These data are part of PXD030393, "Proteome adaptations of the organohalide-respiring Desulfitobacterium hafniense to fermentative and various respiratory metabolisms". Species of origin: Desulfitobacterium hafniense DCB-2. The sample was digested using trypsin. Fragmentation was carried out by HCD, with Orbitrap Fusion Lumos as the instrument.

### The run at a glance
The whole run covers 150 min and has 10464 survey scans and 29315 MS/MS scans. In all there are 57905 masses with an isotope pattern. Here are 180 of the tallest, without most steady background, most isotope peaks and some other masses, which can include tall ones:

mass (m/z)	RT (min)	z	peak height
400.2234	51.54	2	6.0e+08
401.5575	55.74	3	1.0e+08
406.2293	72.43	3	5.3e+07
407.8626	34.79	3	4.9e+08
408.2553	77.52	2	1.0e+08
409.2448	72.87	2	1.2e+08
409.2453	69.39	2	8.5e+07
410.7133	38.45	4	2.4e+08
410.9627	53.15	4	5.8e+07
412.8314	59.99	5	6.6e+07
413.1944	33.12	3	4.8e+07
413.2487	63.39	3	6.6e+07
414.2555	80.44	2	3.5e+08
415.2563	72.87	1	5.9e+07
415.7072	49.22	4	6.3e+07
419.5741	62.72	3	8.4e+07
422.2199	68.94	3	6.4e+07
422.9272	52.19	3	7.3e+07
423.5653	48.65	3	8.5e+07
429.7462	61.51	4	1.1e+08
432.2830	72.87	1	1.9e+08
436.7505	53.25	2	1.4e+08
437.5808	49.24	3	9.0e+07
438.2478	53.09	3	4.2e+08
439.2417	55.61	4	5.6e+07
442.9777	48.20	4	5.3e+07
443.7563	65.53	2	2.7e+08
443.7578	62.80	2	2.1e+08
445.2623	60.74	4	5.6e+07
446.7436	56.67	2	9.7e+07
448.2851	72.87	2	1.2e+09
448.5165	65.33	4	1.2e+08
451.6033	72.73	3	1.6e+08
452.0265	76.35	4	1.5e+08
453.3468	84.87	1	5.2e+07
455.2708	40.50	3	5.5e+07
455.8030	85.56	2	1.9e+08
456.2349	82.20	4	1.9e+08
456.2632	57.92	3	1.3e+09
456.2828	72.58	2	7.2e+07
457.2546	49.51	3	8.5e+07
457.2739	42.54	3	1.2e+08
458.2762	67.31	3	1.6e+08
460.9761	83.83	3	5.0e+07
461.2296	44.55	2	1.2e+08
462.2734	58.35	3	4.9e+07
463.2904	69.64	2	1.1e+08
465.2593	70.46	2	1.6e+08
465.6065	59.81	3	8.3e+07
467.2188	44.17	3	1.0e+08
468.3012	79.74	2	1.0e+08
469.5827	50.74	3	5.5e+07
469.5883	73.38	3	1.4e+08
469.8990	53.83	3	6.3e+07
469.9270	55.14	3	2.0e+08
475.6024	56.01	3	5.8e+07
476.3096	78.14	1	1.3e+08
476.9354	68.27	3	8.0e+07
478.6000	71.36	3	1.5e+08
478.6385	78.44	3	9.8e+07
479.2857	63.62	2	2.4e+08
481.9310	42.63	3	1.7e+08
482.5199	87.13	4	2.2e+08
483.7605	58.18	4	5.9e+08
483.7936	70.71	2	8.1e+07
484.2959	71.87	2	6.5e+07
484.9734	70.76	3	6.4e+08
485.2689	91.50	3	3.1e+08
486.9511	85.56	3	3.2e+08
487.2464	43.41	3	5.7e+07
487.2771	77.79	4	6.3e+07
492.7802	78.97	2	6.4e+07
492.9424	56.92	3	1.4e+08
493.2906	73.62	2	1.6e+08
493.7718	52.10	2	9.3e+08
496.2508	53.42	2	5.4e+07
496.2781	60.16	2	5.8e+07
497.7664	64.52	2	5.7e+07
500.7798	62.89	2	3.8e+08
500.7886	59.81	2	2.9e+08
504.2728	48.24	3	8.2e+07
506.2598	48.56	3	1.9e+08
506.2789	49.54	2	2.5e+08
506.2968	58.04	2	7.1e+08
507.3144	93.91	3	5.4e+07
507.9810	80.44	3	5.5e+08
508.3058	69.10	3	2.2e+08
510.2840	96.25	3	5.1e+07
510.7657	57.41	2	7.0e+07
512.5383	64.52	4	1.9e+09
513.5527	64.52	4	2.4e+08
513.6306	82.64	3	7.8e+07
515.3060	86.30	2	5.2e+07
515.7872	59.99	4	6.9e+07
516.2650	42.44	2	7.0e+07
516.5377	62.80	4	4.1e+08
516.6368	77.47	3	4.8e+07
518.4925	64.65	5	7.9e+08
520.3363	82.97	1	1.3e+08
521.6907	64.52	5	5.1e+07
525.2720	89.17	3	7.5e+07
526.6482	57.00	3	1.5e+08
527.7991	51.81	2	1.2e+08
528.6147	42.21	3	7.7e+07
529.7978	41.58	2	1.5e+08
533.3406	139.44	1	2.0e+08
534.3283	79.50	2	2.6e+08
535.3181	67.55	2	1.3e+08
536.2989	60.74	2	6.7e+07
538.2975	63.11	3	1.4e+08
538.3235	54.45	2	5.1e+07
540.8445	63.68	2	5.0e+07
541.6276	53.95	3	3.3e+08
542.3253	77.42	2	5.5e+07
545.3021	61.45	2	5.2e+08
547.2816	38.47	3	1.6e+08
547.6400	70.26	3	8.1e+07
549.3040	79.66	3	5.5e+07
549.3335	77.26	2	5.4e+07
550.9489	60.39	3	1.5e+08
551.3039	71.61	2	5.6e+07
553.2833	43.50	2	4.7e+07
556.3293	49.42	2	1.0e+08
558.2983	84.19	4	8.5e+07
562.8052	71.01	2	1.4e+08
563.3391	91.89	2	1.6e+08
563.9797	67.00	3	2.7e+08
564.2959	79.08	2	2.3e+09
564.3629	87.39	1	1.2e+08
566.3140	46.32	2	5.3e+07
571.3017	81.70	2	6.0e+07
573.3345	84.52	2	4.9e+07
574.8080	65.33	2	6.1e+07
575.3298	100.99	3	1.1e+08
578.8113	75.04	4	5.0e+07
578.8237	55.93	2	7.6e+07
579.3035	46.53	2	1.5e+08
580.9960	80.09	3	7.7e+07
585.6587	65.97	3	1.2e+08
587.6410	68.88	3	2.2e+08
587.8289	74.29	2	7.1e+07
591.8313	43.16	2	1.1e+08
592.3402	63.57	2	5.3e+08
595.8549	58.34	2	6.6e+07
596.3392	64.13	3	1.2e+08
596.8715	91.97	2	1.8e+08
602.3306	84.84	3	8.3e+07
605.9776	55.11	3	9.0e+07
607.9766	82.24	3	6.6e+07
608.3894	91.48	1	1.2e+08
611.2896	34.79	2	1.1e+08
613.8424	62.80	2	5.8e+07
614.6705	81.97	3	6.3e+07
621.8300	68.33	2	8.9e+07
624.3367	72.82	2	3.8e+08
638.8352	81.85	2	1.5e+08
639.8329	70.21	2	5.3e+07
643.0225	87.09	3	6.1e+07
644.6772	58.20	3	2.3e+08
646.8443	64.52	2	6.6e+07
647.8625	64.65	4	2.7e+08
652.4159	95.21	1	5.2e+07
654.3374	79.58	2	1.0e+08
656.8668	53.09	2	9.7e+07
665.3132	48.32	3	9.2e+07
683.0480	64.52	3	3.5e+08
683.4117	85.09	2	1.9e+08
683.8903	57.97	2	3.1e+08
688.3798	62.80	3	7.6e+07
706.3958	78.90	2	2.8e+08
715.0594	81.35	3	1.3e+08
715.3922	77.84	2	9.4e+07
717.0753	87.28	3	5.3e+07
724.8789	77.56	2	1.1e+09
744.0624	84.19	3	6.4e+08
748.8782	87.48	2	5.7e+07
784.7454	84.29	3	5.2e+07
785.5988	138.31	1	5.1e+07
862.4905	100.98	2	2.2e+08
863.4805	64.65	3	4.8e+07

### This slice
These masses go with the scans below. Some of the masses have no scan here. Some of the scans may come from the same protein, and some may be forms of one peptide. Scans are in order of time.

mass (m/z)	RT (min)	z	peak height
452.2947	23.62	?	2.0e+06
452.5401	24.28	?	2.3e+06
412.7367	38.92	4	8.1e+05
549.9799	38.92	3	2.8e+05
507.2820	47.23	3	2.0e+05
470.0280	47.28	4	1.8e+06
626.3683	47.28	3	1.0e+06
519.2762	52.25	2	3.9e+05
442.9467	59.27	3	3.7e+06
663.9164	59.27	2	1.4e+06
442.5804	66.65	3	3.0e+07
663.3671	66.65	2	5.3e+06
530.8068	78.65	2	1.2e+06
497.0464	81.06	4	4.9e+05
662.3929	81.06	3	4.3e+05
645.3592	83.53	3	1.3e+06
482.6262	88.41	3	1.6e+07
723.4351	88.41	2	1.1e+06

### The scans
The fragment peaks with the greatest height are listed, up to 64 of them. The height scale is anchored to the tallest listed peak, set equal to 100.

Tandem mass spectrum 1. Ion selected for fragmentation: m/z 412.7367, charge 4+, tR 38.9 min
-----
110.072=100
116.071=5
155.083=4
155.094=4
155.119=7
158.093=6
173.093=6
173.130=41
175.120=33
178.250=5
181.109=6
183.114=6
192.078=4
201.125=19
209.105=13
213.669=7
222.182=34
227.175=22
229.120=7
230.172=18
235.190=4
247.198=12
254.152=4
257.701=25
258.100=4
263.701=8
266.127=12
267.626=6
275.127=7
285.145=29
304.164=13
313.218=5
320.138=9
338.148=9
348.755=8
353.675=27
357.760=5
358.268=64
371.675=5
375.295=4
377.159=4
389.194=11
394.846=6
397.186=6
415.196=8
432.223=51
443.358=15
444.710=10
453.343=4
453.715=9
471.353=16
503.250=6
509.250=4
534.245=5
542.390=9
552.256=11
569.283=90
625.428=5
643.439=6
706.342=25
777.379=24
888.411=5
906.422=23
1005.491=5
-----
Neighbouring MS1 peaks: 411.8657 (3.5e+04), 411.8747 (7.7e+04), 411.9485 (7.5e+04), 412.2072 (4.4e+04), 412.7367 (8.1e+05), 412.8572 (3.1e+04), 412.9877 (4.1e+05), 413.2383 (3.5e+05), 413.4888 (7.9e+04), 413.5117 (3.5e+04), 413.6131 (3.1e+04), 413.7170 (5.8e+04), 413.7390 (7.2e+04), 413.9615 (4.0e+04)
Proposed peptides:
- [+229.1629]-KIATVEAHHQER (confidence 98%)
Protein: Rubrerythrin (Dhaf_0382, B8G1S6)
Identified fragments: 110.072 (immonium H) | 155.083 (int(AT-H2O)) | 158.093 (y(1)-NH3) | 173.093 (int(AT)) | 173.130 (int(TV-CO)) | 175.120 (y(1)) | 181.109 (int(AH-CO)) | 183.114 (int(TV-H2O)) | 201.125 (int(TV)) | 209.105 (int(AH)) | 227.175 (b(2)-H2O(2+)) | 229.120 (int(VE)) | 230.172 (cleaved tag) | 266.127 (int(HQ)) | 275.127 (int(HH)) | 285.145 (y(4)(2+)) | 304.164 (y(2)) | 313.218 (b(4)-H2O(2+)) | 320.138 (int(EAH-H2O)) | 338.148 (int(EAH)) | 353.675 (y(5)(2+)) | 358.268 (b(1)) | 389.194 (y(6)(2+)) | 415.196 (y(3)-NH3) | 432.223 (y(3)) | 443.358 (a(2)) | 444.710 (y(7)-H2O(2+)) | 453.343 (b(2)-H2O) | 453.715 (y(7)(2+)) | 471.353 (b(2)) | 503.250 (y(8)(2+)) | 542.390 (b(3)) | 552.256 (y(4)-NH3) | 569.283 (y(4)) | 625.428 (b(4)-H2O) | 643.439 (b(4)) | 706.342 (y(5)) | 777.379 (y(6)) | 888.411 (y(7)-H2O) | 906.422 (y(7)) | 1005.491 (y(8))

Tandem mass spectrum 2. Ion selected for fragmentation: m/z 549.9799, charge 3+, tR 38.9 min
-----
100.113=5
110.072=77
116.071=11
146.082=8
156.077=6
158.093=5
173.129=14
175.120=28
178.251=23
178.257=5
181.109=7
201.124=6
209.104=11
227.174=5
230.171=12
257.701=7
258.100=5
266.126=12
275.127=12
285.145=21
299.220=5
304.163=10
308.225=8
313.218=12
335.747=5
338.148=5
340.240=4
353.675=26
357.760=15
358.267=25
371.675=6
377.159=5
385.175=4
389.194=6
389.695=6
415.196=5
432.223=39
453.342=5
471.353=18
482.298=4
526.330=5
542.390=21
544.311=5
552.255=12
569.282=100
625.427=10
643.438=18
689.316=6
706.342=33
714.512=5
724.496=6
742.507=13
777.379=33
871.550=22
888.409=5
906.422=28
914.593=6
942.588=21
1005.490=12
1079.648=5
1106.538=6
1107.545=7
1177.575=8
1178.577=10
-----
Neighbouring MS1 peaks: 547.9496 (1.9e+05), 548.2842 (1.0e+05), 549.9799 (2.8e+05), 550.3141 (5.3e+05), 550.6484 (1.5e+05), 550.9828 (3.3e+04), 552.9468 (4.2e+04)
Same neutral mass as scan 1, at another charge and at about the same time. Recurring here: that scan's y(4), y(4)(2+), y(5), y(5)(2+), y(6), y(6)(2+), y(7) and y(8).
Proposed peptides:
- [+229.1629]-KIATVEAHHQER (confidence 99%)
Protein: Rubrerythrin (Dhaf_0382, B8G1S6)
Identified fragments: 110.072 (immonium H) | 158.093 (y(1)-NH3) | 173.129 (int(TV-CO)) | 175.120 (y(1)) | 181.109 (int(AH-CO)) | 201.124 (int(TV)) | 209.104 (int(AH)) | 227.174 (b(2)-H2O(2+)) | 230.171 (cleaved tag) | 266.126 (int(HQ)) | 275.127 (int(HH)) | 285.145 (y(4)(2+)) | 304.163 (y(2)) | 313.218 (b(4)-H2O(2+)) | 338.148 (int(EAH)) | 353.675 (y(5)(2+)) | 358.267 (b(1)) | 389.194 (y(6)(2+)) | 415.196 (y(3)-NH3) | 432.223 (y(3)) | 453.342 (b(2)-H2O) | 471.353 (b(2)) | 542.390 (b(3)) | 552.255 (y(4)-NH3) | 569.282 (y(4)) | 625.427 (b(4)-H2O) | 643.438 (b(4)) | 689.316 (y(5)-NH3) | 706.342 (y(5)) | 714.512 (a(5)) | 724.496 (b(5)-H2O) | 742.507 (b(5)) | 777.379 (y(6)) | 871.550 (b(6)) | 888.409 (y(7)-H2O) | 906.422 (y(7)) | 914.593 (a(7)) | 942.588 (b(7)) | 1005.490 (y(8)) | 1079.648 (b(8)) | 1106.538 (y(9)) | 1107.545 (y(9) isotope) | 1177.575 (y(10)) | 1178.577 (y(10) isotope)

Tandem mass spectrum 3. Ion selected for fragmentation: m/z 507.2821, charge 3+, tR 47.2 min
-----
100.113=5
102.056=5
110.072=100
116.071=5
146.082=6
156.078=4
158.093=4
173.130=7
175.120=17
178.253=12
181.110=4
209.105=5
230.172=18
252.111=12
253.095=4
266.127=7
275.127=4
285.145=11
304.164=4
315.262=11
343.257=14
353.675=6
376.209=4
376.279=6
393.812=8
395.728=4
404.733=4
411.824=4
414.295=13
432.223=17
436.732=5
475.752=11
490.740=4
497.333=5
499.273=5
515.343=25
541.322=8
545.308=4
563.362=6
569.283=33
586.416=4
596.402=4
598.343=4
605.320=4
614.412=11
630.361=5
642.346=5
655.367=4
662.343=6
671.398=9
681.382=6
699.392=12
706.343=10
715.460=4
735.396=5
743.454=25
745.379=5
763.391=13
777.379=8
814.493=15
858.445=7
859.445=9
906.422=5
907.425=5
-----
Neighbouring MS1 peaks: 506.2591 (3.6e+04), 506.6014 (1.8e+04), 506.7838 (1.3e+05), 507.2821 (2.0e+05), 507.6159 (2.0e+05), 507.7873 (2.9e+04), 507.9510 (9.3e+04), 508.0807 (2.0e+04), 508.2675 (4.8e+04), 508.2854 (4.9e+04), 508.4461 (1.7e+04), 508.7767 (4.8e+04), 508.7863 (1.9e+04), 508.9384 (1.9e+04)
Compared with scan 1, this peptide measures about 128.09 Da lighter. Shared peaks include that scan's y(2), y(3), y(4), y(4)(2+), y(5), y(5)(2+), y(6) and y(7). Moved by the same mass: scan 1's b(2) to 343.257 (b(1) here), b(3) to 414.295 (b(2) here), b(4) to 515.343 (b(3) here).
Proposed peptides:
- [+229.1629]-IATVEAHHQER (confidence 99%)
Protein: Rubrerythrin (Dhaf_0382, B8G1S6)
Identified fragments: 102.056 (immonium E) | 110.072 (immonium H) | 158.093 (y(1)-NH3) | 175.120 (y(1)) | 181.110 (int(AH-CO)) | 209.105 (int(AH)) | 230.172 (cleaved tag) | 266.127 (int(HQ)) | 275.127 (int(HH)) | 285.145 (y(4)(2+)) | 304.164 (y(2)) | 315.262 (a(1)) | 343.257 (b(1)) | 353.675 (y(5)(2+)) | 414.295 (b(2)) | 432.223 (y(3)) | 497.333 (b(3)-H2O) | 515.343 (b(3)) | 569.283 (y(4)) | 586.416 (a(4)) | 596.402 (b(4)-H2O) | 614.412 (b(4)) | 706.343 (y(5)) | 715.460 (a(5)) | 743.454 (b(5)) | 777.379 (y(6)) | 814.493 (b(6)) | 906.422 (y(7)) | 907.425 (y(7) isotope)

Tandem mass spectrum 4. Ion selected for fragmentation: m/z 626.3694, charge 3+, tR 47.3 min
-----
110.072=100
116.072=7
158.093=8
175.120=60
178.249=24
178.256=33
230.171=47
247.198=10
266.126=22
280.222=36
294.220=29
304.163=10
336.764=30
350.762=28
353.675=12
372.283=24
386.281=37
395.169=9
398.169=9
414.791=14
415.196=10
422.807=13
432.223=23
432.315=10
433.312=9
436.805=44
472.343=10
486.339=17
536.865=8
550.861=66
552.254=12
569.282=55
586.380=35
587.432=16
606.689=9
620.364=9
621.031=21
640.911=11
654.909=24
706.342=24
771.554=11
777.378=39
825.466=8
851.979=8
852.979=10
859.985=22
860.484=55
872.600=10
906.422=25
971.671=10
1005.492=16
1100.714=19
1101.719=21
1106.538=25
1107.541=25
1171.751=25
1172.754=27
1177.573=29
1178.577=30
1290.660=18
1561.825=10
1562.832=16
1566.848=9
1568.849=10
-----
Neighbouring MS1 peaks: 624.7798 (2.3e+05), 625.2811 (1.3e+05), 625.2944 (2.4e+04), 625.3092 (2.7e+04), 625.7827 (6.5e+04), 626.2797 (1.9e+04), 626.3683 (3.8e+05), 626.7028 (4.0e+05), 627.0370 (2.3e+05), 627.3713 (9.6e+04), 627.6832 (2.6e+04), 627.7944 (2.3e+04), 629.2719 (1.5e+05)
Against scan 2, this peptide measures about 229.17 Da heavier. Recurring here: scan 2's y(4), y(5), y(5)(2+), y(6), y(7), y(8), y(9) and y(10). Shifted by that mass: that scan's b(1) to 587.432, b(3) to 771.554, b(4) to 872.600, b(5) to 971.671, b(6) to 1100.714.
Proposed peptides:
- [+229.1629]-K[+229.1629]IATVEAHHQER (confidence 99%)
Protein: Rubrerythrin (Dhaf_0382, B8G1S6)
Identified fragments: 110.072 (immonium H) | 158.093 (y(1)-NH3) | 175.120 (y(1)) | 230.171 (cleaved tag) | 266.126 (int(HQ)) | 294.220 (b(1)(2+)) | 304.163 (y(2)) | 350.762 (b(2)(2+)) | 353.675 (y(5)(2+)) | 386.281 (b(3)(2+)) | 395.169 (int(HQE)) | 415.196 (y(3)-NH3) | 432.223 (y(3)) | 436.805 (b(4)(2+)) | 486.339 (b(5)(2+)) | 550.861 (b(6)(2+)) | 552.254 (y(4)-NH3) | 569.282 (y(4)) | 586.380 (b(7)(2+)) | 587.432 (b(1)) | 620.364 (precursor-H2O(3+)) | 654.909 (b(8)(2+)) | 706.342 (y(5)) | 771.554 (b(3)) | 777.378 (y(6)) | 872.600 (b(4)) | 906.422 (y(7)) | 971.671 (b(5)) | 1005.492 (y(8)) | 1100.714 (b(6)) | 1101.719 (b(6) isotope) | 1106.538 (y(9)) | 1107.541 (y(9) isotope) | 1171.751 (b(7)) | 1172.754 (b(7) isotope) | 1177.573 (y(10)) | 1178.577 (y(10) isotope) | 1290.660 (y(11))

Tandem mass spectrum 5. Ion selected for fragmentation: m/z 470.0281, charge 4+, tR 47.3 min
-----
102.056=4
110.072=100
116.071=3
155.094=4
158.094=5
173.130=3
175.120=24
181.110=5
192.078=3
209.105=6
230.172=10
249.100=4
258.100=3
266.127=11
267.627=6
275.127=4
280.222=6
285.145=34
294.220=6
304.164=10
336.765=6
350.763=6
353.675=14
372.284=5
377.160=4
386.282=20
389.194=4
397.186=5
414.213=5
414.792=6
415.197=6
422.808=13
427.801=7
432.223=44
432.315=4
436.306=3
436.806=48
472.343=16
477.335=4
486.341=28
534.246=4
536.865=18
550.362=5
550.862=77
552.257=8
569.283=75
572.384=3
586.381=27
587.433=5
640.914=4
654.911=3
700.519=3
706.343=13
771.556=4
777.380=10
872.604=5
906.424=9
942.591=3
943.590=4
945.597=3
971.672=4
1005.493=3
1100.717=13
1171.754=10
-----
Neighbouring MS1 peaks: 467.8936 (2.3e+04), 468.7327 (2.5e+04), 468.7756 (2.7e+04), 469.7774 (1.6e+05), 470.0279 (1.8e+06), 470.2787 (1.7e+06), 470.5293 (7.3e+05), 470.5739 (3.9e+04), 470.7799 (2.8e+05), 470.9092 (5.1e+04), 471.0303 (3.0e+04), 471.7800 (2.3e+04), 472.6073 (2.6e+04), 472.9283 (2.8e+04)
Same neutral mass as scan 4, at another charge and at about the same time. Shared peaks include that scan's y(2), y(3), y(4), y(5), y(5)(2+), y(6), y(7) and y(8).
Proposed peptides:
- [+229.1629]-K[+229.1629]IATVEAHHQER (confidence 99%)
Protein: Rubrerythrin (Dhaf_0382, B8G1S6)
Identified fragments: 102.056 (immonium E) | 110.072 (immonium H) | 158.094 (y(1)-NH3) | 175.120 (y(1)) | 181.110 (int(AH-CO)) | 209.105 (int(AH)) | 230.172 (cleaved tag) | 266.127 (int(HQ)) | 275.127 (int(HH)) | 285.145 (y(4)(2+)) | 294.220 (b(1)(2+)) | 304.164 (y(2)) | 350.763 (b(2)(2+)) | 353.675 (y(5)(2+)) | 386.282 (b(3)(2+)) | 389.194 (y(6)(2+)) | 414.213 (y(3)-H2O) | 415.197 (y(3)-NH3) | 427.801 (b(4)-H2O(2+)) | 432.223 (y(3)) | 436.806 (b(4)(2+)) | 477.335 (b(5)-H2O(2+)) | 486.341 (b(5)(2+)) | 550.862 (b(6)(2+)) | 552.257 (y(4)-NH3) | 569.283 (y(4)) | 586.381 (b(7)(2+)) | 587.433 (b(1)) | 654.911 (b(8)(2+)) | 700.519 (b(2)) | 706.343 (y(5)) | 771.556 (b(3)) | 777.380 (y(6)) | 872.604 (b(4)) | 906.424 (y(7)) | 971.672 (b(5)) | 1005.493 (y(8)) | 1100.717 (b(6)) | 1171.754 (b(7))

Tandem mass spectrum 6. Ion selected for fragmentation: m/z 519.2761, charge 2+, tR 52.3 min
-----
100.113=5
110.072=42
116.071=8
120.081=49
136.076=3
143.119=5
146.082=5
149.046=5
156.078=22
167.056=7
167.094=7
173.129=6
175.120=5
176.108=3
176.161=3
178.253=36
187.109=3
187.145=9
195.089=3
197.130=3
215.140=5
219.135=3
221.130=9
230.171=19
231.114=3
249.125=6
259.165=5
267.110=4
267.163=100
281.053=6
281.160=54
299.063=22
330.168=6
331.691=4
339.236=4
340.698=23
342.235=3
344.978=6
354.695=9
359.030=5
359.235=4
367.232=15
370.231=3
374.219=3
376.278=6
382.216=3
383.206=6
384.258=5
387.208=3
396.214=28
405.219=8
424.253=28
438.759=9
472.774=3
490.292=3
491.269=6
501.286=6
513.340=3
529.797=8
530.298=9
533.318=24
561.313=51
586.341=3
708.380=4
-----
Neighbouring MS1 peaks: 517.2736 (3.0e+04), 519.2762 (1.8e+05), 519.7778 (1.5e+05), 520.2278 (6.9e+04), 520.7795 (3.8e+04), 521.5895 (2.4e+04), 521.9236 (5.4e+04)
Proposed peptides: unassigned

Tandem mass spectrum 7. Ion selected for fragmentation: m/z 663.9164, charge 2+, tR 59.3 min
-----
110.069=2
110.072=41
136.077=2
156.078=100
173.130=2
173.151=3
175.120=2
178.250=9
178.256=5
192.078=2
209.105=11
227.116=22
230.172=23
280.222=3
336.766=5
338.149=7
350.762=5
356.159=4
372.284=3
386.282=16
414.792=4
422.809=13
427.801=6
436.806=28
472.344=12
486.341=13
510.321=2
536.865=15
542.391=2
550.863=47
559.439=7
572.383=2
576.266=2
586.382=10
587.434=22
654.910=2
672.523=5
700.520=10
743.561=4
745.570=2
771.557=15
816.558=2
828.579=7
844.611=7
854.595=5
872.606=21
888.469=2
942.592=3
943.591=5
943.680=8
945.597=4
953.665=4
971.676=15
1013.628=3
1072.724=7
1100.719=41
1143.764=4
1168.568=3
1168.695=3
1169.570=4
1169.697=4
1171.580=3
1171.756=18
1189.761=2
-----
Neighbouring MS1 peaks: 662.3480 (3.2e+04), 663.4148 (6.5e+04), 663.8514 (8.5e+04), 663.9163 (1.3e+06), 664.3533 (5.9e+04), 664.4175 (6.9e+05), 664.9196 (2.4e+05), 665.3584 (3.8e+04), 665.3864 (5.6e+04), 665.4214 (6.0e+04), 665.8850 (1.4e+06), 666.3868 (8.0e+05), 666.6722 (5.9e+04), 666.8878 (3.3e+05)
Relative to scan 5, the neutral mass is about 550.27 Da lighter. Shared peaks include scan 5's b(4), b(4)(2+), b(5), b(5)(2+), b(6), b(6)(2+), b(7) and b(7)(2+). Shifted by that mass: scan 5's y(5) to 156.078 (y(1) here), y(6) to 227.116 (y(2) here), y(7) to 356.159 (y(3) here).
Proposed peptides:
- [+229.1629]-K[+229.1629]IATVEAH (confidence 99%)
Protein: Rubrerythrin (Dhaf_0382, B8G1S6)
Identified fragments: 110.072 (immonium H) | 156.078 (y(1)) | 209.105 (y(2)-H2O) | 227.116 (y(2)) | 230.172 (cleaved tag) | 338.149 (y(3)-H2O) | 356.159 (y(3)) | 427.801 (b(4)-H2O(2+)) | 436.806 (b(4)(2+)) | 486.341 (b(5)(2+)) | 550.863 (b(6)(2+)) | 559.439 (a(1)) | 586.382 (b(7)(2+)) | 587.434 (b(1)) | 654.910 (precursor-H2O(2+)) | 672.523 (a(2)) | 700.520 (b(2)) | 743.561 (a(3)) | 771.557 (b(3)) | 844.611 (a(4)) | 854.595 (b(4)-H2O) | 872.606 (b(4)) | 943.680 (a(5)) | 953.665 (b(5)-H2O) | 971.676 (b(5)) | 1072.724 (a(6)) | 1100.719 (b(6)) | 1143.764 (a(7)) | 1171.756 (b(7))

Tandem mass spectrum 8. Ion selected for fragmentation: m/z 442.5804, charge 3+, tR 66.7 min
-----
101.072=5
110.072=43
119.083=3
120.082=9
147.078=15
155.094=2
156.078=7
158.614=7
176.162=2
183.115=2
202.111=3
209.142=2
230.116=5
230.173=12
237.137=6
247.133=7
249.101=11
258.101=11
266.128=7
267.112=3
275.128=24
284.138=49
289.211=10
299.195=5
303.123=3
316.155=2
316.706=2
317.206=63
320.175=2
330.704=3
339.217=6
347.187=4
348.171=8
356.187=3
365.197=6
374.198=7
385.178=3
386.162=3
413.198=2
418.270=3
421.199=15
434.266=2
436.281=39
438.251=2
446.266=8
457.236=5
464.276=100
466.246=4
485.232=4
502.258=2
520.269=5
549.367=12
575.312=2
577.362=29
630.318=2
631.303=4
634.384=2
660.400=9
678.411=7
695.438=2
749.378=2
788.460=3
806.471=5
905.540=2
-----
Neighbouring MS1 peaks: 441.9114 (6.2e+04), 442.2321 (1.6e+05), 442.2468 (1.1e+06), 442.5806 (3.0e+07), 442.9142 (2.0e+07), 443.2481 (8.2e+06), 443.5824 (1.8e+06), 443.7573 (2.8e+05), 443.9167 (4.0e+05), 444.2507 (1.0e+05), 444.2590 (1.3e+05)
Proposed peptides:
- [+229.1629]-SFLTQVHHQ (confidence 99%)
Protein: Glutamine amidotransferase of anthranilate synthase (Dhaf_4376, B8FVH9)
Identified fragments: 101.072 (immonium Q) | 110.072 (immonium H) | 120.082 (immonium F) | 147.078 (y(1)) | 209.142 (int(VH-CO)) | 230.116 (int(TQ)) | 230.173 (cleaved tag) | 237.137 (int(VH)) | 247.133 (int(HH-CO)) | 266.128 (y(2)-H2O) | 267.112 (y(2)-NH3) | 275.128 (int(HH)) | 284.138 (y(2)) | 289.211 (a(1)) | 316.155 (y(5)-NH3(2+)) | 317.206 (b(1)) | 365.197 (int(QVH)) | 374.198 (int(VHH)) | 421.199 (y(3)) | 436.281 (a(2)) | 446.266 (b(2)-H2O) | 464.276 (b(2)) | 466.246 (int(TQVH)) | 502.258 (y(4)-H2O) | 520.269 (y(4)) | 549.367 (a(3)) | 577.362 (b(3)) | 631.303 (y(5)-NH3) | 660.400 (b(4)-H2O) | 678.411 (b(4)) | 749.378 (y(6)) | 788.460 (b(5)-H2O) | 806.471 (b(5)) | 905.540 (b(6))

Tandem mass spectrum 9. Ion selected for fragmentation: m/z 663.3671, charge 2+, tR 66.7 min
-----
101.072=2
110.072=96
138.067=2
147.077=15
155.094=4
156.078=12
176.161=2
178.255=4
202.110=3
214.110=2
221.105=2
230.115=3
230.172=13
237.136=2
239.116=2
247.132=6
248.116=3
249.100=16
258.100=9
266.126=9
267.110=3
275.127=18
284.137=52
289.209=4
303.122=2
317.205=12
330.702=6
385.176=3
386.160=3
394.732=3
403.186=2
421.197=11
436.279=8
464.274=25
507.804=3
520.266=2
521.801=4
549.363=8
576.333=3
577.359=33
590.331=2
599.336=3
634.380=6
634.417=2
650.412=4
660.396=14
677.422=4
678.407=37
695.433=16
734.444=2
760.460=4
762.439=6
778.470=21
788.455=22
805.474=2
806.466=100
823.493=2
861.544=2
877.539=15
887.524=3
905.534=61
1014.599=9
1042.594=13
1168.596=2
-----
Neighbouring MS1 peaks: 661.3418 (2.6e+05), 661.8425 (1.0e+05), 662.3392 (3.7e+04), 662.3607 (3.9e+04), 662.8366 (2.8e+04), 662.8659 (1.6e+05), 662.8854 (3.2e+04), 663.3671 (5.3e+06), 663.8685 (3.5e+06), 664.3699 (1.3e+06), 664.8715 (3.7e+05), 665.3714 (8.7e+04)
The same neutral mass as scan 8, in a different charge state and at about the same time. Shared peaks include scan 8's b(3), b(4), b(5), b(6), y(1), y(2), y(3) and y(4).
Proposed peptides:
- [+229.1629]-SFLTQVHHQ (confidence 99%)
Protein: Glutamine amidotransferase of anthranilate synthase (Dhaf_4376, B8FVH9)
Identified fragments: 101.072 (immonium Q) | 110.072 (immonium H) | 147.077 (y(1)) | 230.115 (int(TQ)) | 230.172 (cleaved tag) | 237.136 (int(VH)) | 247.132 (int(HH-CO)) | 266.126 (y(2)-H2O) | 267.110 (y(2)-NH3) | 275.127 (int(HH)) | 284.137 (y(2)) | 289.209 (a(1)) | 317.205 (b(1)) | 403.186 (y(3)-H2O) | 421.197 (y(3)) | 436.279 (a(2)) | 464.274 (b(2)) | 520.266 (y(4)) | 521.801 (b(7)(2+)) | 549.363 (a(3)) | 577.359 (b(3)) | 590.331 (b(8)(2+)) | 650.412 (a(4)) | 660.396 (b(4)-H2O) | 678.407 (b(4)) | 778.470 (a(5)) | 788.455 (b(5)-H2O) | 806.466 (b(5)) | 877.539 (a(6)) | 887.524 (b(6)-H2O) | 905.534 (b(6)) | 1014.599 (a(7)) | 1042.594 (b(7))

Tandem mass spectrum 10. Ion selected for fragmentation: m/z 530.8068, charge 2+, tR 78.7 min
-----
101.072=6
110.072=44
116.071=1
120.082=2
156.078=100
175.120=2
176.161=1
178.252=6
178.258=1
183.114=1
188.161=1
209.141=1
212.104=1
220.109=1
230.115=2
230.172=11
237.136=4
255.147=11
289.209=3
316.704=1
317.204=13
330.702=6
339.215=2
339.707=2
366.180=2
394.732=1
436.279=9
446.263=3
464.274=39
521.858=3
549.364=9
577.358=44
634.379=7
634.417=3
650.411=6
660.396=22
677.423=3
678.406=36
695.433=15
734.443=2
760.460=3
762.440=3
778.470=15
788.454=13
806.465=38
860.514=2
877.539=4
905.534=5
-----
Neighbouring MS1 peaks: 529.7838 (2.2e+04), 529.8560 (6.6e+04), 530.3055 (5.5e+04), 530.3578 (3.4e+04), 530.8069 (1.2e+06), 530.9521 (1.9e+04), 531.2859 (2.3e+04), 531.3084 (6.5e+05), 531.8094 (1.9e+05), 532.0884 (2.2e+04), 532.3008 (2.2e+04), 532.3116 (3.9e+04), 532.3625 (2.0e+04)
Compared with scan 8, this peptide measures about 265.12 Da lighter. Shared peaks include scan 8's b(1), b(2), b(3), b(4), b(5) and b(6). Moved by the same mass: that scan's y(3) to 156.078 (y(1) here), y(4) to 255.147 (y(2) here).
Proposed peptides:
- [+229.1629]-SFLTQVH (confidence 99%)
Protein: Glutamine amidotransferase of anthranilate synthase (Dhaf_4376, B8FVH9)
Identified fragments: 101.072 (immonium Q) | 110.072 (immonium H) | 120.082 (immonium F) | 156.078 (y(1)) | 212.104 (int(TQ-H2O)) | 230.115 (int(TQ)) | 230.172 (cleaved tag) | 237.136 (y(2)-H2O) | 255.147 (y(2)) | 289.209 (a(1)) | 317.204 (b(1)) | 366.180 (y(3)-NH3) | 436.279 (a(2)) | 446.263 (b(2)-H2O) | 464.274 (b(2)) | 549.364 (a(3)) | 577.358 (b(3)) | 650.411 (a(4)) | 660.396 (b(4)-H2O) | 678.406 (b(4)) | 778.470 (a(5)) | 788.454 (b(5)-H2O) | 806.465 (b(5)) | 877.539 (a(6)) | 905.534 (b(6))

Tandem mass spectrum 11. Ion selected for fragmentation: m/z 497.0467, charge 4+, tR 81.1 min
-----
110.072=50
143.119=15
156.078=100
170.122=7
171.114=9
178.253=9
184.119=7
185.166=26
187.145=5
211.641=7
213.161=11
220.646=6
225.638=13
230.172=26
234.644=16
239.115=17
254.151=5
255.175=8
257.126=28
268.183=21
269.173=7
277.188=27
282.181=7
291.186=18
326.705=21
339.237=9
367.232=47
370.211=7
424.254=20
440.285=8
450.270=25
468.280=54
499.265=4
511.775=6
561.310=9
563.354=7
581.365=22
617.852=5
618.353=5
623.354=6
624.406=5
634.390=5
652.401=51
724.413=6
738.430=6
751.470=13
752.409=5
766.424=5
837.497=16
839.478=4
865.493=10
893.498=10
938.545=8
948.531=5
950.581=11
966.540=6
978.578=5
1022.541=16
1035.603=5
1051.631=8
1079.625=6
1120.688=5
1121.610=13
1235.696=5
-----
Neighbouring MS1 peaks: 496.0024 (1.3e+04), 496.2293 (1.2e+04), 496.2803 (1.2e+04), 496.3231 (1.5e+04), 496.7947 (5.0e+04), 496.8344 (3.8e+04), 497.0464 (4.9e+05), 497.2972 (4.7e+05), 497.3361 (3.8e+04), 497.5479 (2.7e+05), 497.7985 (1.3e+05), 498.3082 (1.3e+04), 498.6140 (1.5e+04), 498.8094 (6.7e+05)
Proposed peptides:
- [+229.1629]-HTLAVLVENRPGVLTH (confidence 99%)
Protein: Acetolactate synthase small subunit (Dhaf_3616, B8FQU6)
Identified fragments: 110.072 (immonium H) | 143.119 (int(AV-CO)) | 156.078 (y(1)) | 171.114 (int(AV)) | 184.119 (b(1)(2+)) | 185.166 (int(VL-CO)) | 213.161 (int(VL)) | 225.638 (b(2)-H2O(2+)) | 230.172 (cleaved tag) | 234.644 (b(2)(2+)) | 239.115 (y(2)-H2O) | 254.151 (int(PGV)) | 257.126 (y(2)) | 282.181 (b(3)-H2O(2+)) | 291.186 (b(3)(2+)) | 326.705 (b(4)(2+)) | 339.237 (a(1)) | 367.232 (b(1)) | 370.211 (y(3)) | 440.285 (a(2)) | 450.270 (b(2)-H2O) | 468.280 (b(2)) | 499.265 (int(VENR)) | 511.775 (y(9)(2+)) | 561.310 (y(10)(2+)) | 563.354 (b(3)-H2O) | 581.365 (b(3)) | 617.852 (y(11)(2+)) | 618.353 (y(11)(2+) isotope) | 623.354 (y(6)) | 624.406 (a(4)) | 634.390 (b(4)-H2O) | 652.401 (b(4)) | 751.470 (b(5)) | 893.498 (y(8)) | 1022.541 (y(9)) | 1121.610 (y(10))

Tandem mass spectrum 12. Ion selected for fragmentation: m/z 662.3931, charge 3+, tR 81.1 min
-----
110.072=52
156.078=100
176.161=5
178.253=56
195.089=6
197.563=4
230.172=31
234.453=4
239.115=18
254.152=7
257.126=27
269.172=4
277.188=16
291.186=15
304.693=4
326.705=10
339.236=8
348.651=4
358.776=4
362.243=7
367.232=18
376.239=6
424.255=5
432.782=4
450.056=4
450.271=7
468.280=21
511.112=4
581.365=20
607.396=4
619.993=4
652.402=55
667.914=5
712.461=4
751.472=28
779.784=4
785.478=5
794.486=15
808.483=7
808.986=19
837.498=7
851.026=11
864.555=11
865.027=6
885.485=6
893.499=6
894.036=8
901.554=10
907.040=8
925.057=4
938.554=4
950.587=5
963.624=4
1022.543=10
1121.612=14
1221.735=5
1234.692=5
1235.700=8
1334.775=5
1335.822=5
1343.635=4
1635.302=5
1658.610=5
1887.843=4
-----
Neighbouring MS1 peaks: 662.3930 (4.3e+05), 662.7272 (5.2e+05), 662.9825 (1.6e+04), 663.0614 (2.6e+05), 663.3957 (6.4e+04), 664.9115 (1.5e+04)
The same neutral mass as scan 11, at another charge and at about the same time. Shared peaks include scan 11's b(4), b(4)(2+), b(5), y(1), y(2), y(8), y(9) and y(10).
Proposed peptides:
- [+229.1629]-HTLAVLVENRPGVLTH (confidence 99%)
Protein: Acetolactate synthase small subunit (Dhaf_3616, B8FQU6)
Identified fragments: 110.072 (immonium H) | 156.078 (y(1)) | 230.172 (cleaved tag) | 239.115 (y(2)-H2O) | 254.152 (int(PGV)) | 257.126 (y(2)) | 291.186 (b(3)(2+)) | 326.705 (b(4)(2+)) | 339.236 (a(1)) | 367.232 (b(1)) | 376.239 (b(5)(2+)) | 432.782 (b(6)(2+)) | 450.271 (b(2)-H2O) | 468.280 (b(2)) | 581.365 (b(3)) | 652.402 (b(4)) | 751.472 (b(5)) | 808.483 (b(13)(2+)) | 864.555 (b(6)) | 865.027 (b(14)(2+)) | 893.499 (y(8)) | 907.040 (b(15)-NH3(2+)) | 963.624 (b(7)) | 1022.543 (y(9)) | 1121.612 (y(10)) | 1234.692 (y(11))

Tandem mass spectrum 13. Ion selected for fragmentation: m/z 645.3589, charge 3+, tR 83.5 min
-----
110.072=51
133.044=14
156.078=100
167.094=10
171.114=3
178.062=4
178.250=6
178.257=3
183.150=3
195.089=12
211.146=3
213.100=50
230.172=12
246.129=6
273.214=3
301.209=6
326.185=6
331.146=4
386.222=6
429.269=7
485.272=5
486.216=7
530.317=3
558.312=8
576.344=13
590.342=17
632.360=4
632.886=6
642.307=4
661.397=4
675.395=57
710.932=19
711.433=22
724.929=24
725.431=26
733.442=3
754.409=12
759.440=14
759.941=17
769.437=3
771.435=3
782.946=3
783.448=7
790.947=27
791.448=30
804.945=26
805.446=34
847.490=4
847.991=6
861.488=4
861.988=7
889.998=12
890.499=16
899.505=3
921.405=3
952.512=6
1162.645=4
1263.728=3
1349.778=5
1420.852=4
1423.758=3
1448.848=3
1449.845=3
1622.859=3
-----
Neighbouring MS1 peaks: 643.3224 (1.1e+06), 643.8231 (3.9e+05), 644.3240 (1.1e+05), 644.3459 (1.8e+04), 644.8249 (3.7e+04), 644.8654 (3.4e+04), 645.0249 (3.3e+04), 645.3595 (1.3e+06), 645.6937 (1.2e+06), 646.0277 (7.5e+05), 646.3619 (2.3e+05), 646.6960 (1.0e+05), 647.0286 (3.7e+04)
Proposed peptides:
- [+229.1629]-AQEGRPTPLLGVC[+57.0215]LGH (confidence 99%)
Protein: Glutamine amidotransferase of anthranilate synthase (Dhaf_4376, B8FVH9)
Identified fragments: 110.072 (immonium H) | 133.044 (immonium C(cam)) | 156.078 (y(1)) | 171.114 (int(LG)) | 183.150 (int(PL-CO)) | 195.089 (y(2)-H2O) | 211.146 (int(PL)) | 213.100 (y(2)) | 230.172 (cleaved tag) | 273.214 (a(1)) | 301.209 (b(1)) | 326.185 (y(3)) | 331.146 (int(C[+57.0215]LG)) | 386.222 (b(5)(2+)) | 429.269 (b(2)) | 485.272 (b(7)(2+)) | 486.216 (y(4)) | 530.317 (a(3)) | 558.312 (b(3)) | 590.342 (b(9)(2+)) | 642.307 (y(6)) | 675.395 (b(11)(2+)) | 724.929 (b(12)(2+)) | 725.431 (b(12)(2+) isotope) | 754.409 (b(5)-NH3) | 771.435 (b(5)) | 804.945 (b(13)(2+)) | 805.446 (b(13)(2+) isotope) | 861.488 (b(14)(2+)) | 861.988 (b(14)(2+) isotope) | 889.998 (b(15)(2+)) | 890.499 (b(15)(2+) isotope) | 952.512 (b(7)-NH3) | 1162.645 (b(9)-NH3) | 1349.778 (b(11)) | 1420.852 (a(12)) | 1448.848 (b(12)) | 1449.845 (b(12) isotope)

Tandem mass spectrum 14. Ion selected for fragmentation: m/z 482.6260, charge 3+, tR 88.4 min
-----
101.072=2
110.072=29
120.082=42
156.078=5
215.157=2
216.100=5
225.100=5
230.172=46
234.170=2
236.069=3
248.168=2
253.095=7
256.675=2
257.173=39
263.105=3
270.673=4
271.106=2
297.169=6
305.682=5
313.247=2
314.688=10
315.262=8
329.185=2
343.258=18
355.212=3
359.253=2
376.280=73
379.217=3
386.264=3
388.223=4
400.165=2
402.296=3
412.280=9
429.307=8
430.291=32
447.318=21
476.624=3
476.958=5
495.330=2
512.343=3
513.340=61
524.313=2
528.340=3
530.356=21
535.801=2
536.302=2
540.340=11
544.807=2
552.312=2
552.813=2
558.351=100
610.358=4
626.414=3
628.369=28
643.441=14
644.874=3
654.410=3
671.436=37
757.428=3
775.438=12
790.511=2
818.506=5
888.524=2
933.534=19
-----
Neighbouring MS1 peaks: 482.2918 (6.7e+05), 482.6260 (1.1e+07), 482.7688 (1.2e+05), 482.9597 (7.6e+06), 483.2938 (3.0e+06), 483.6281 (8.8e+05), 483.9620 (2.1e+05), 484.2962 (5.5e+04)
Proposed peptides:
- [+229.1629]-LSQLFDHK[+229.1629] (confidence 99%)
Protein: ABC transporter related (Dhaf_4465, B8FVR6)
Identified fragments: 101.072 (immonium Q) | 110.072 (immonium H) | 120.082 (immonium F) | 216.100 (int(SQ)) | 225.100 (int(DH-CO)) | 230.172 (cleaved tag) | 253.095 (int(DH)) | 257.173 (y(2)(2+)) | 263.105 (int(FD)) | 305.682 (y(3)-H2O(2+)) | 314.688 (y(3)(2+)) | 315.262 (a(1)) | 329.185 (int(SQL)) | 343.258 (b(1)) | 359.253 (y(1)-NH3) | 376.280 (y(1)) | 379.217 (y(4)-H2O(2+)) | 388.223 (y(4)(2+)) | 400.165 (int(FDH)) | 402.296 (a(2)) | 412.280 (b(2)-H2O) | 430.291 (b(2)) | 476.624 (precursor-H2O(3+)) | 495.330 (y(2)-H2O) | 513.340 (y(2)) | 530.356 (a(3)) | 535.801 (b(7)(2+)) | 536.302 (b(7)(2+) isotope) | 540.340 (b(3)-H2O) | 552.312 (y(7)(2+)) | 552.813 (y(7)(2+) isotope) | 558.351 (b(3)) | 610.358 (y(3)-H2O) | 628.369 (y(3)) | 643.441 (a(4)) | 654.410 (b(4)-NH3) | 671.436 (b(4)) | 757.428 (y(4)-H2O) | 775.438 (y(4)) | 790.511 (a(5)) | 818.506 (b(5)) | 888.524 (y(5)) | 933.534 (b(6))

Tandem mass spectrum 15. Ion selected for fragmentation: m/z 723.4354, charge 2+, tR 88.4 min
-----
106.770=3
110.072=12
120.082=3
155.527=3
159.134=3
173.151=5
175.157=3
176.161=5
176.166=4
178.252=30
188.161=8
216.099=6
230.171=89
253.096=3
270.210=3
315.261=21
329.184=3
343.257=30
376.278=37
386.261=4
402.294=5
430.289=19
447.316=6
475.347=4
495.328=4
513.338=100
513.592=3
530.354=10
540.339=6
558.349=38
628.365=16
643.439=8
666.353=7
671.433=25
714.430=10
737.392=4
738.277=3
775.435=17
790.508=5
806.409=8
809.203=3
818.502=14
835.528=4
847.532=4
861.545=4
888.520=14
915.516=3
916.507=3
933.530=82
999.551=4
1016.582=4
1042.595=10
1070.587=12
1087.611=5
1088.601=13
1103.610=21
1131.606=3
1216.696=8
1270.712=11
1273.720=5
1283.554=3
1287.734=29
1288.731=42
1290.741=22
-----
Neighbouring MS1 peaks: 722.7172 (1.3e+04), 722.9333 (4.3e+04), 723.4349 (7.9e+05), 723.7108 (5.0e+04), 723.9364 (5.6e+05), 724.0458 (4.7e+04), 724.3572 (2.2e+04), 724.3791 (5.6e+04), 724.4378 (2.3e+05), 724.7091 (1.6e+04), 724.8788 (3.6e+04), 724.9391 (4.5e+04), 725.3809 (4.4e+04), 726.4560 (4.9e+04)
The same neutral mass as scan 14, in a different charge state and at about the same time. The peaks in common include that scan's b(4), b(5), b(6), y(1), y(2), y(3), y(4) and y(5).
Proposed peptides:
- [+229.1629]-LSQLFDHK[+229.1629] (confidence 99%)
Protein: ABC transporter related (Dhaf_4465, B8FVR6)
Identified fragments: 110.072 (immonium H) | 120.082 (immonium F) | 216.099 (int(SQ)) | 230.171 (cleaved tag) | 253.096 (int(DH)) | 315.261 (a(1)) | 329.184 (int(SQL)) | 343.257 (b(1)) | 376.278 (y(1)) | 402.294 (a(2)) | 430.289 (b(2)) | 495.328 (y(2)-H2O) | 513.338 (y(2)) | 530.354 (a(3)) | 540.339 (b(3)-H2O) | 558.349 (b(3)) | 628.365 (y(3)) | 643.439 (a(4)) | 671.433 (b(4)) | 714.430 (precursor-H2O(2+)) | 775.435 (y(4)) | 790.508 (a(5)) | 818.502 (b(5)) | 888.520 (y(5)) | 915.516 (b(6)-H2O) | 916.507 (b(6)-NH3) | 933.530 (b(6)) | 999.551 (y(6)-NH3) | 1016.582 (y(6)) | 1042.595 (a(7)) | 1070.587 (b(7)) | 1103.610 (y(7))

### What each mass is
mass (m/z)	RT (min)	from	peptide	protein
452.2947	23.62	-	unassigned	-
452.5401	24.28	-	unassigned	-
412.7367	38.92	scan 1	[+229.1629]-KIATVEAHHQER	Rubrerythrin (B8G1S6)
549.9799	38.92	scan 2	[+229.1629]-KIATVEAHHQER	Rubrerythrin (B8G1S6)
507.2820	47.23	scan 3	[+229.1629]-IATVEAHHQER	Rubrerythrin (B8G1S6)
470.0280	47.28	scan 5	[+229.1629]-K[+229.1629]IATVEAHHQER	Rubrerythrin (B8G1S6)
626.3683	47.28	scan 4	[+229.1629]-K[+229.1629]IATVEAHHQER	Rubrerythrin (B8G1S6)
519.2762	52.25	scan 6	unassigned	-
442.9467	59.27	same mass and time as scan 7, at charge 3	[+229.1629]-K[+229.1629]IATVEAH	Rubrerythrin (B8G1S6)
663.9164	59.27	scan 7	[+229.1629]-K[+229.1629]IATVEAH	Rubrerythrin (B8G1S6)
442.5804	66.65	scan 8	[+229.1629]-SFLTQVHHQ	Glutamine amidotransferase of anthranilate synthase (B8FVH9)
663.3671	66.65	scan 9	[+229.1629]-SFLTQVHHQ	Glutamine amidotransferase of anthranilate synthase (B8FVH9)
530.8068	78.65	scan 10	[+229.1629]-SFLTQVH	Glutamine amidotransferase of anthranilate synthase (B8FVH9)
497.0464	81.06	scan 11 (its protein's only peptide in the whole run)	[+229.1629]-HTLAVLVENRPGVLTH	Acetolactate synthase small subunit (B8FQU6) (rests on one peptide)
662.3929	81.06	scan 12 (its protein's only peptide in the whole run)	[+229.1629]-HTLAVLVENRPGVLTH	Acetolactate synthase small subunit (B8FQU6) (rests on one peptide)
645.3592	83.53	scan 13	[+229.1629]-AQEGRPTPLLGVC[+57.0215]LGH	Glutamine amidotransferase of anthranilate synthase (B8FVH9)
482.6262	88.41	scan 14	[+229.1629]-LSQLFDHK[+229.1629]	ABC transporter related (B8FVR6)
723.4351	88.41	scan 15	[+229.1629]-LSQLFDHK[+229.1629]	ABC transporter related (B8FVR6)

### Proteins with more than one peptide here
- Scans 1, 2, 3, 4, 5 and 7: 3 peptides of Rubrerythrin (Dhaf_0382, B8G1S6). These scans cover residues 126-137 of its 194 residues.
- Scans 8, 9, 10 and 13: 3 peptides of Glutamine amidotransferase of anthranilate synthase (Dhaf_4376, B8FVH9). These scans cover residues 73-88 and 189-197 of its 197 residues.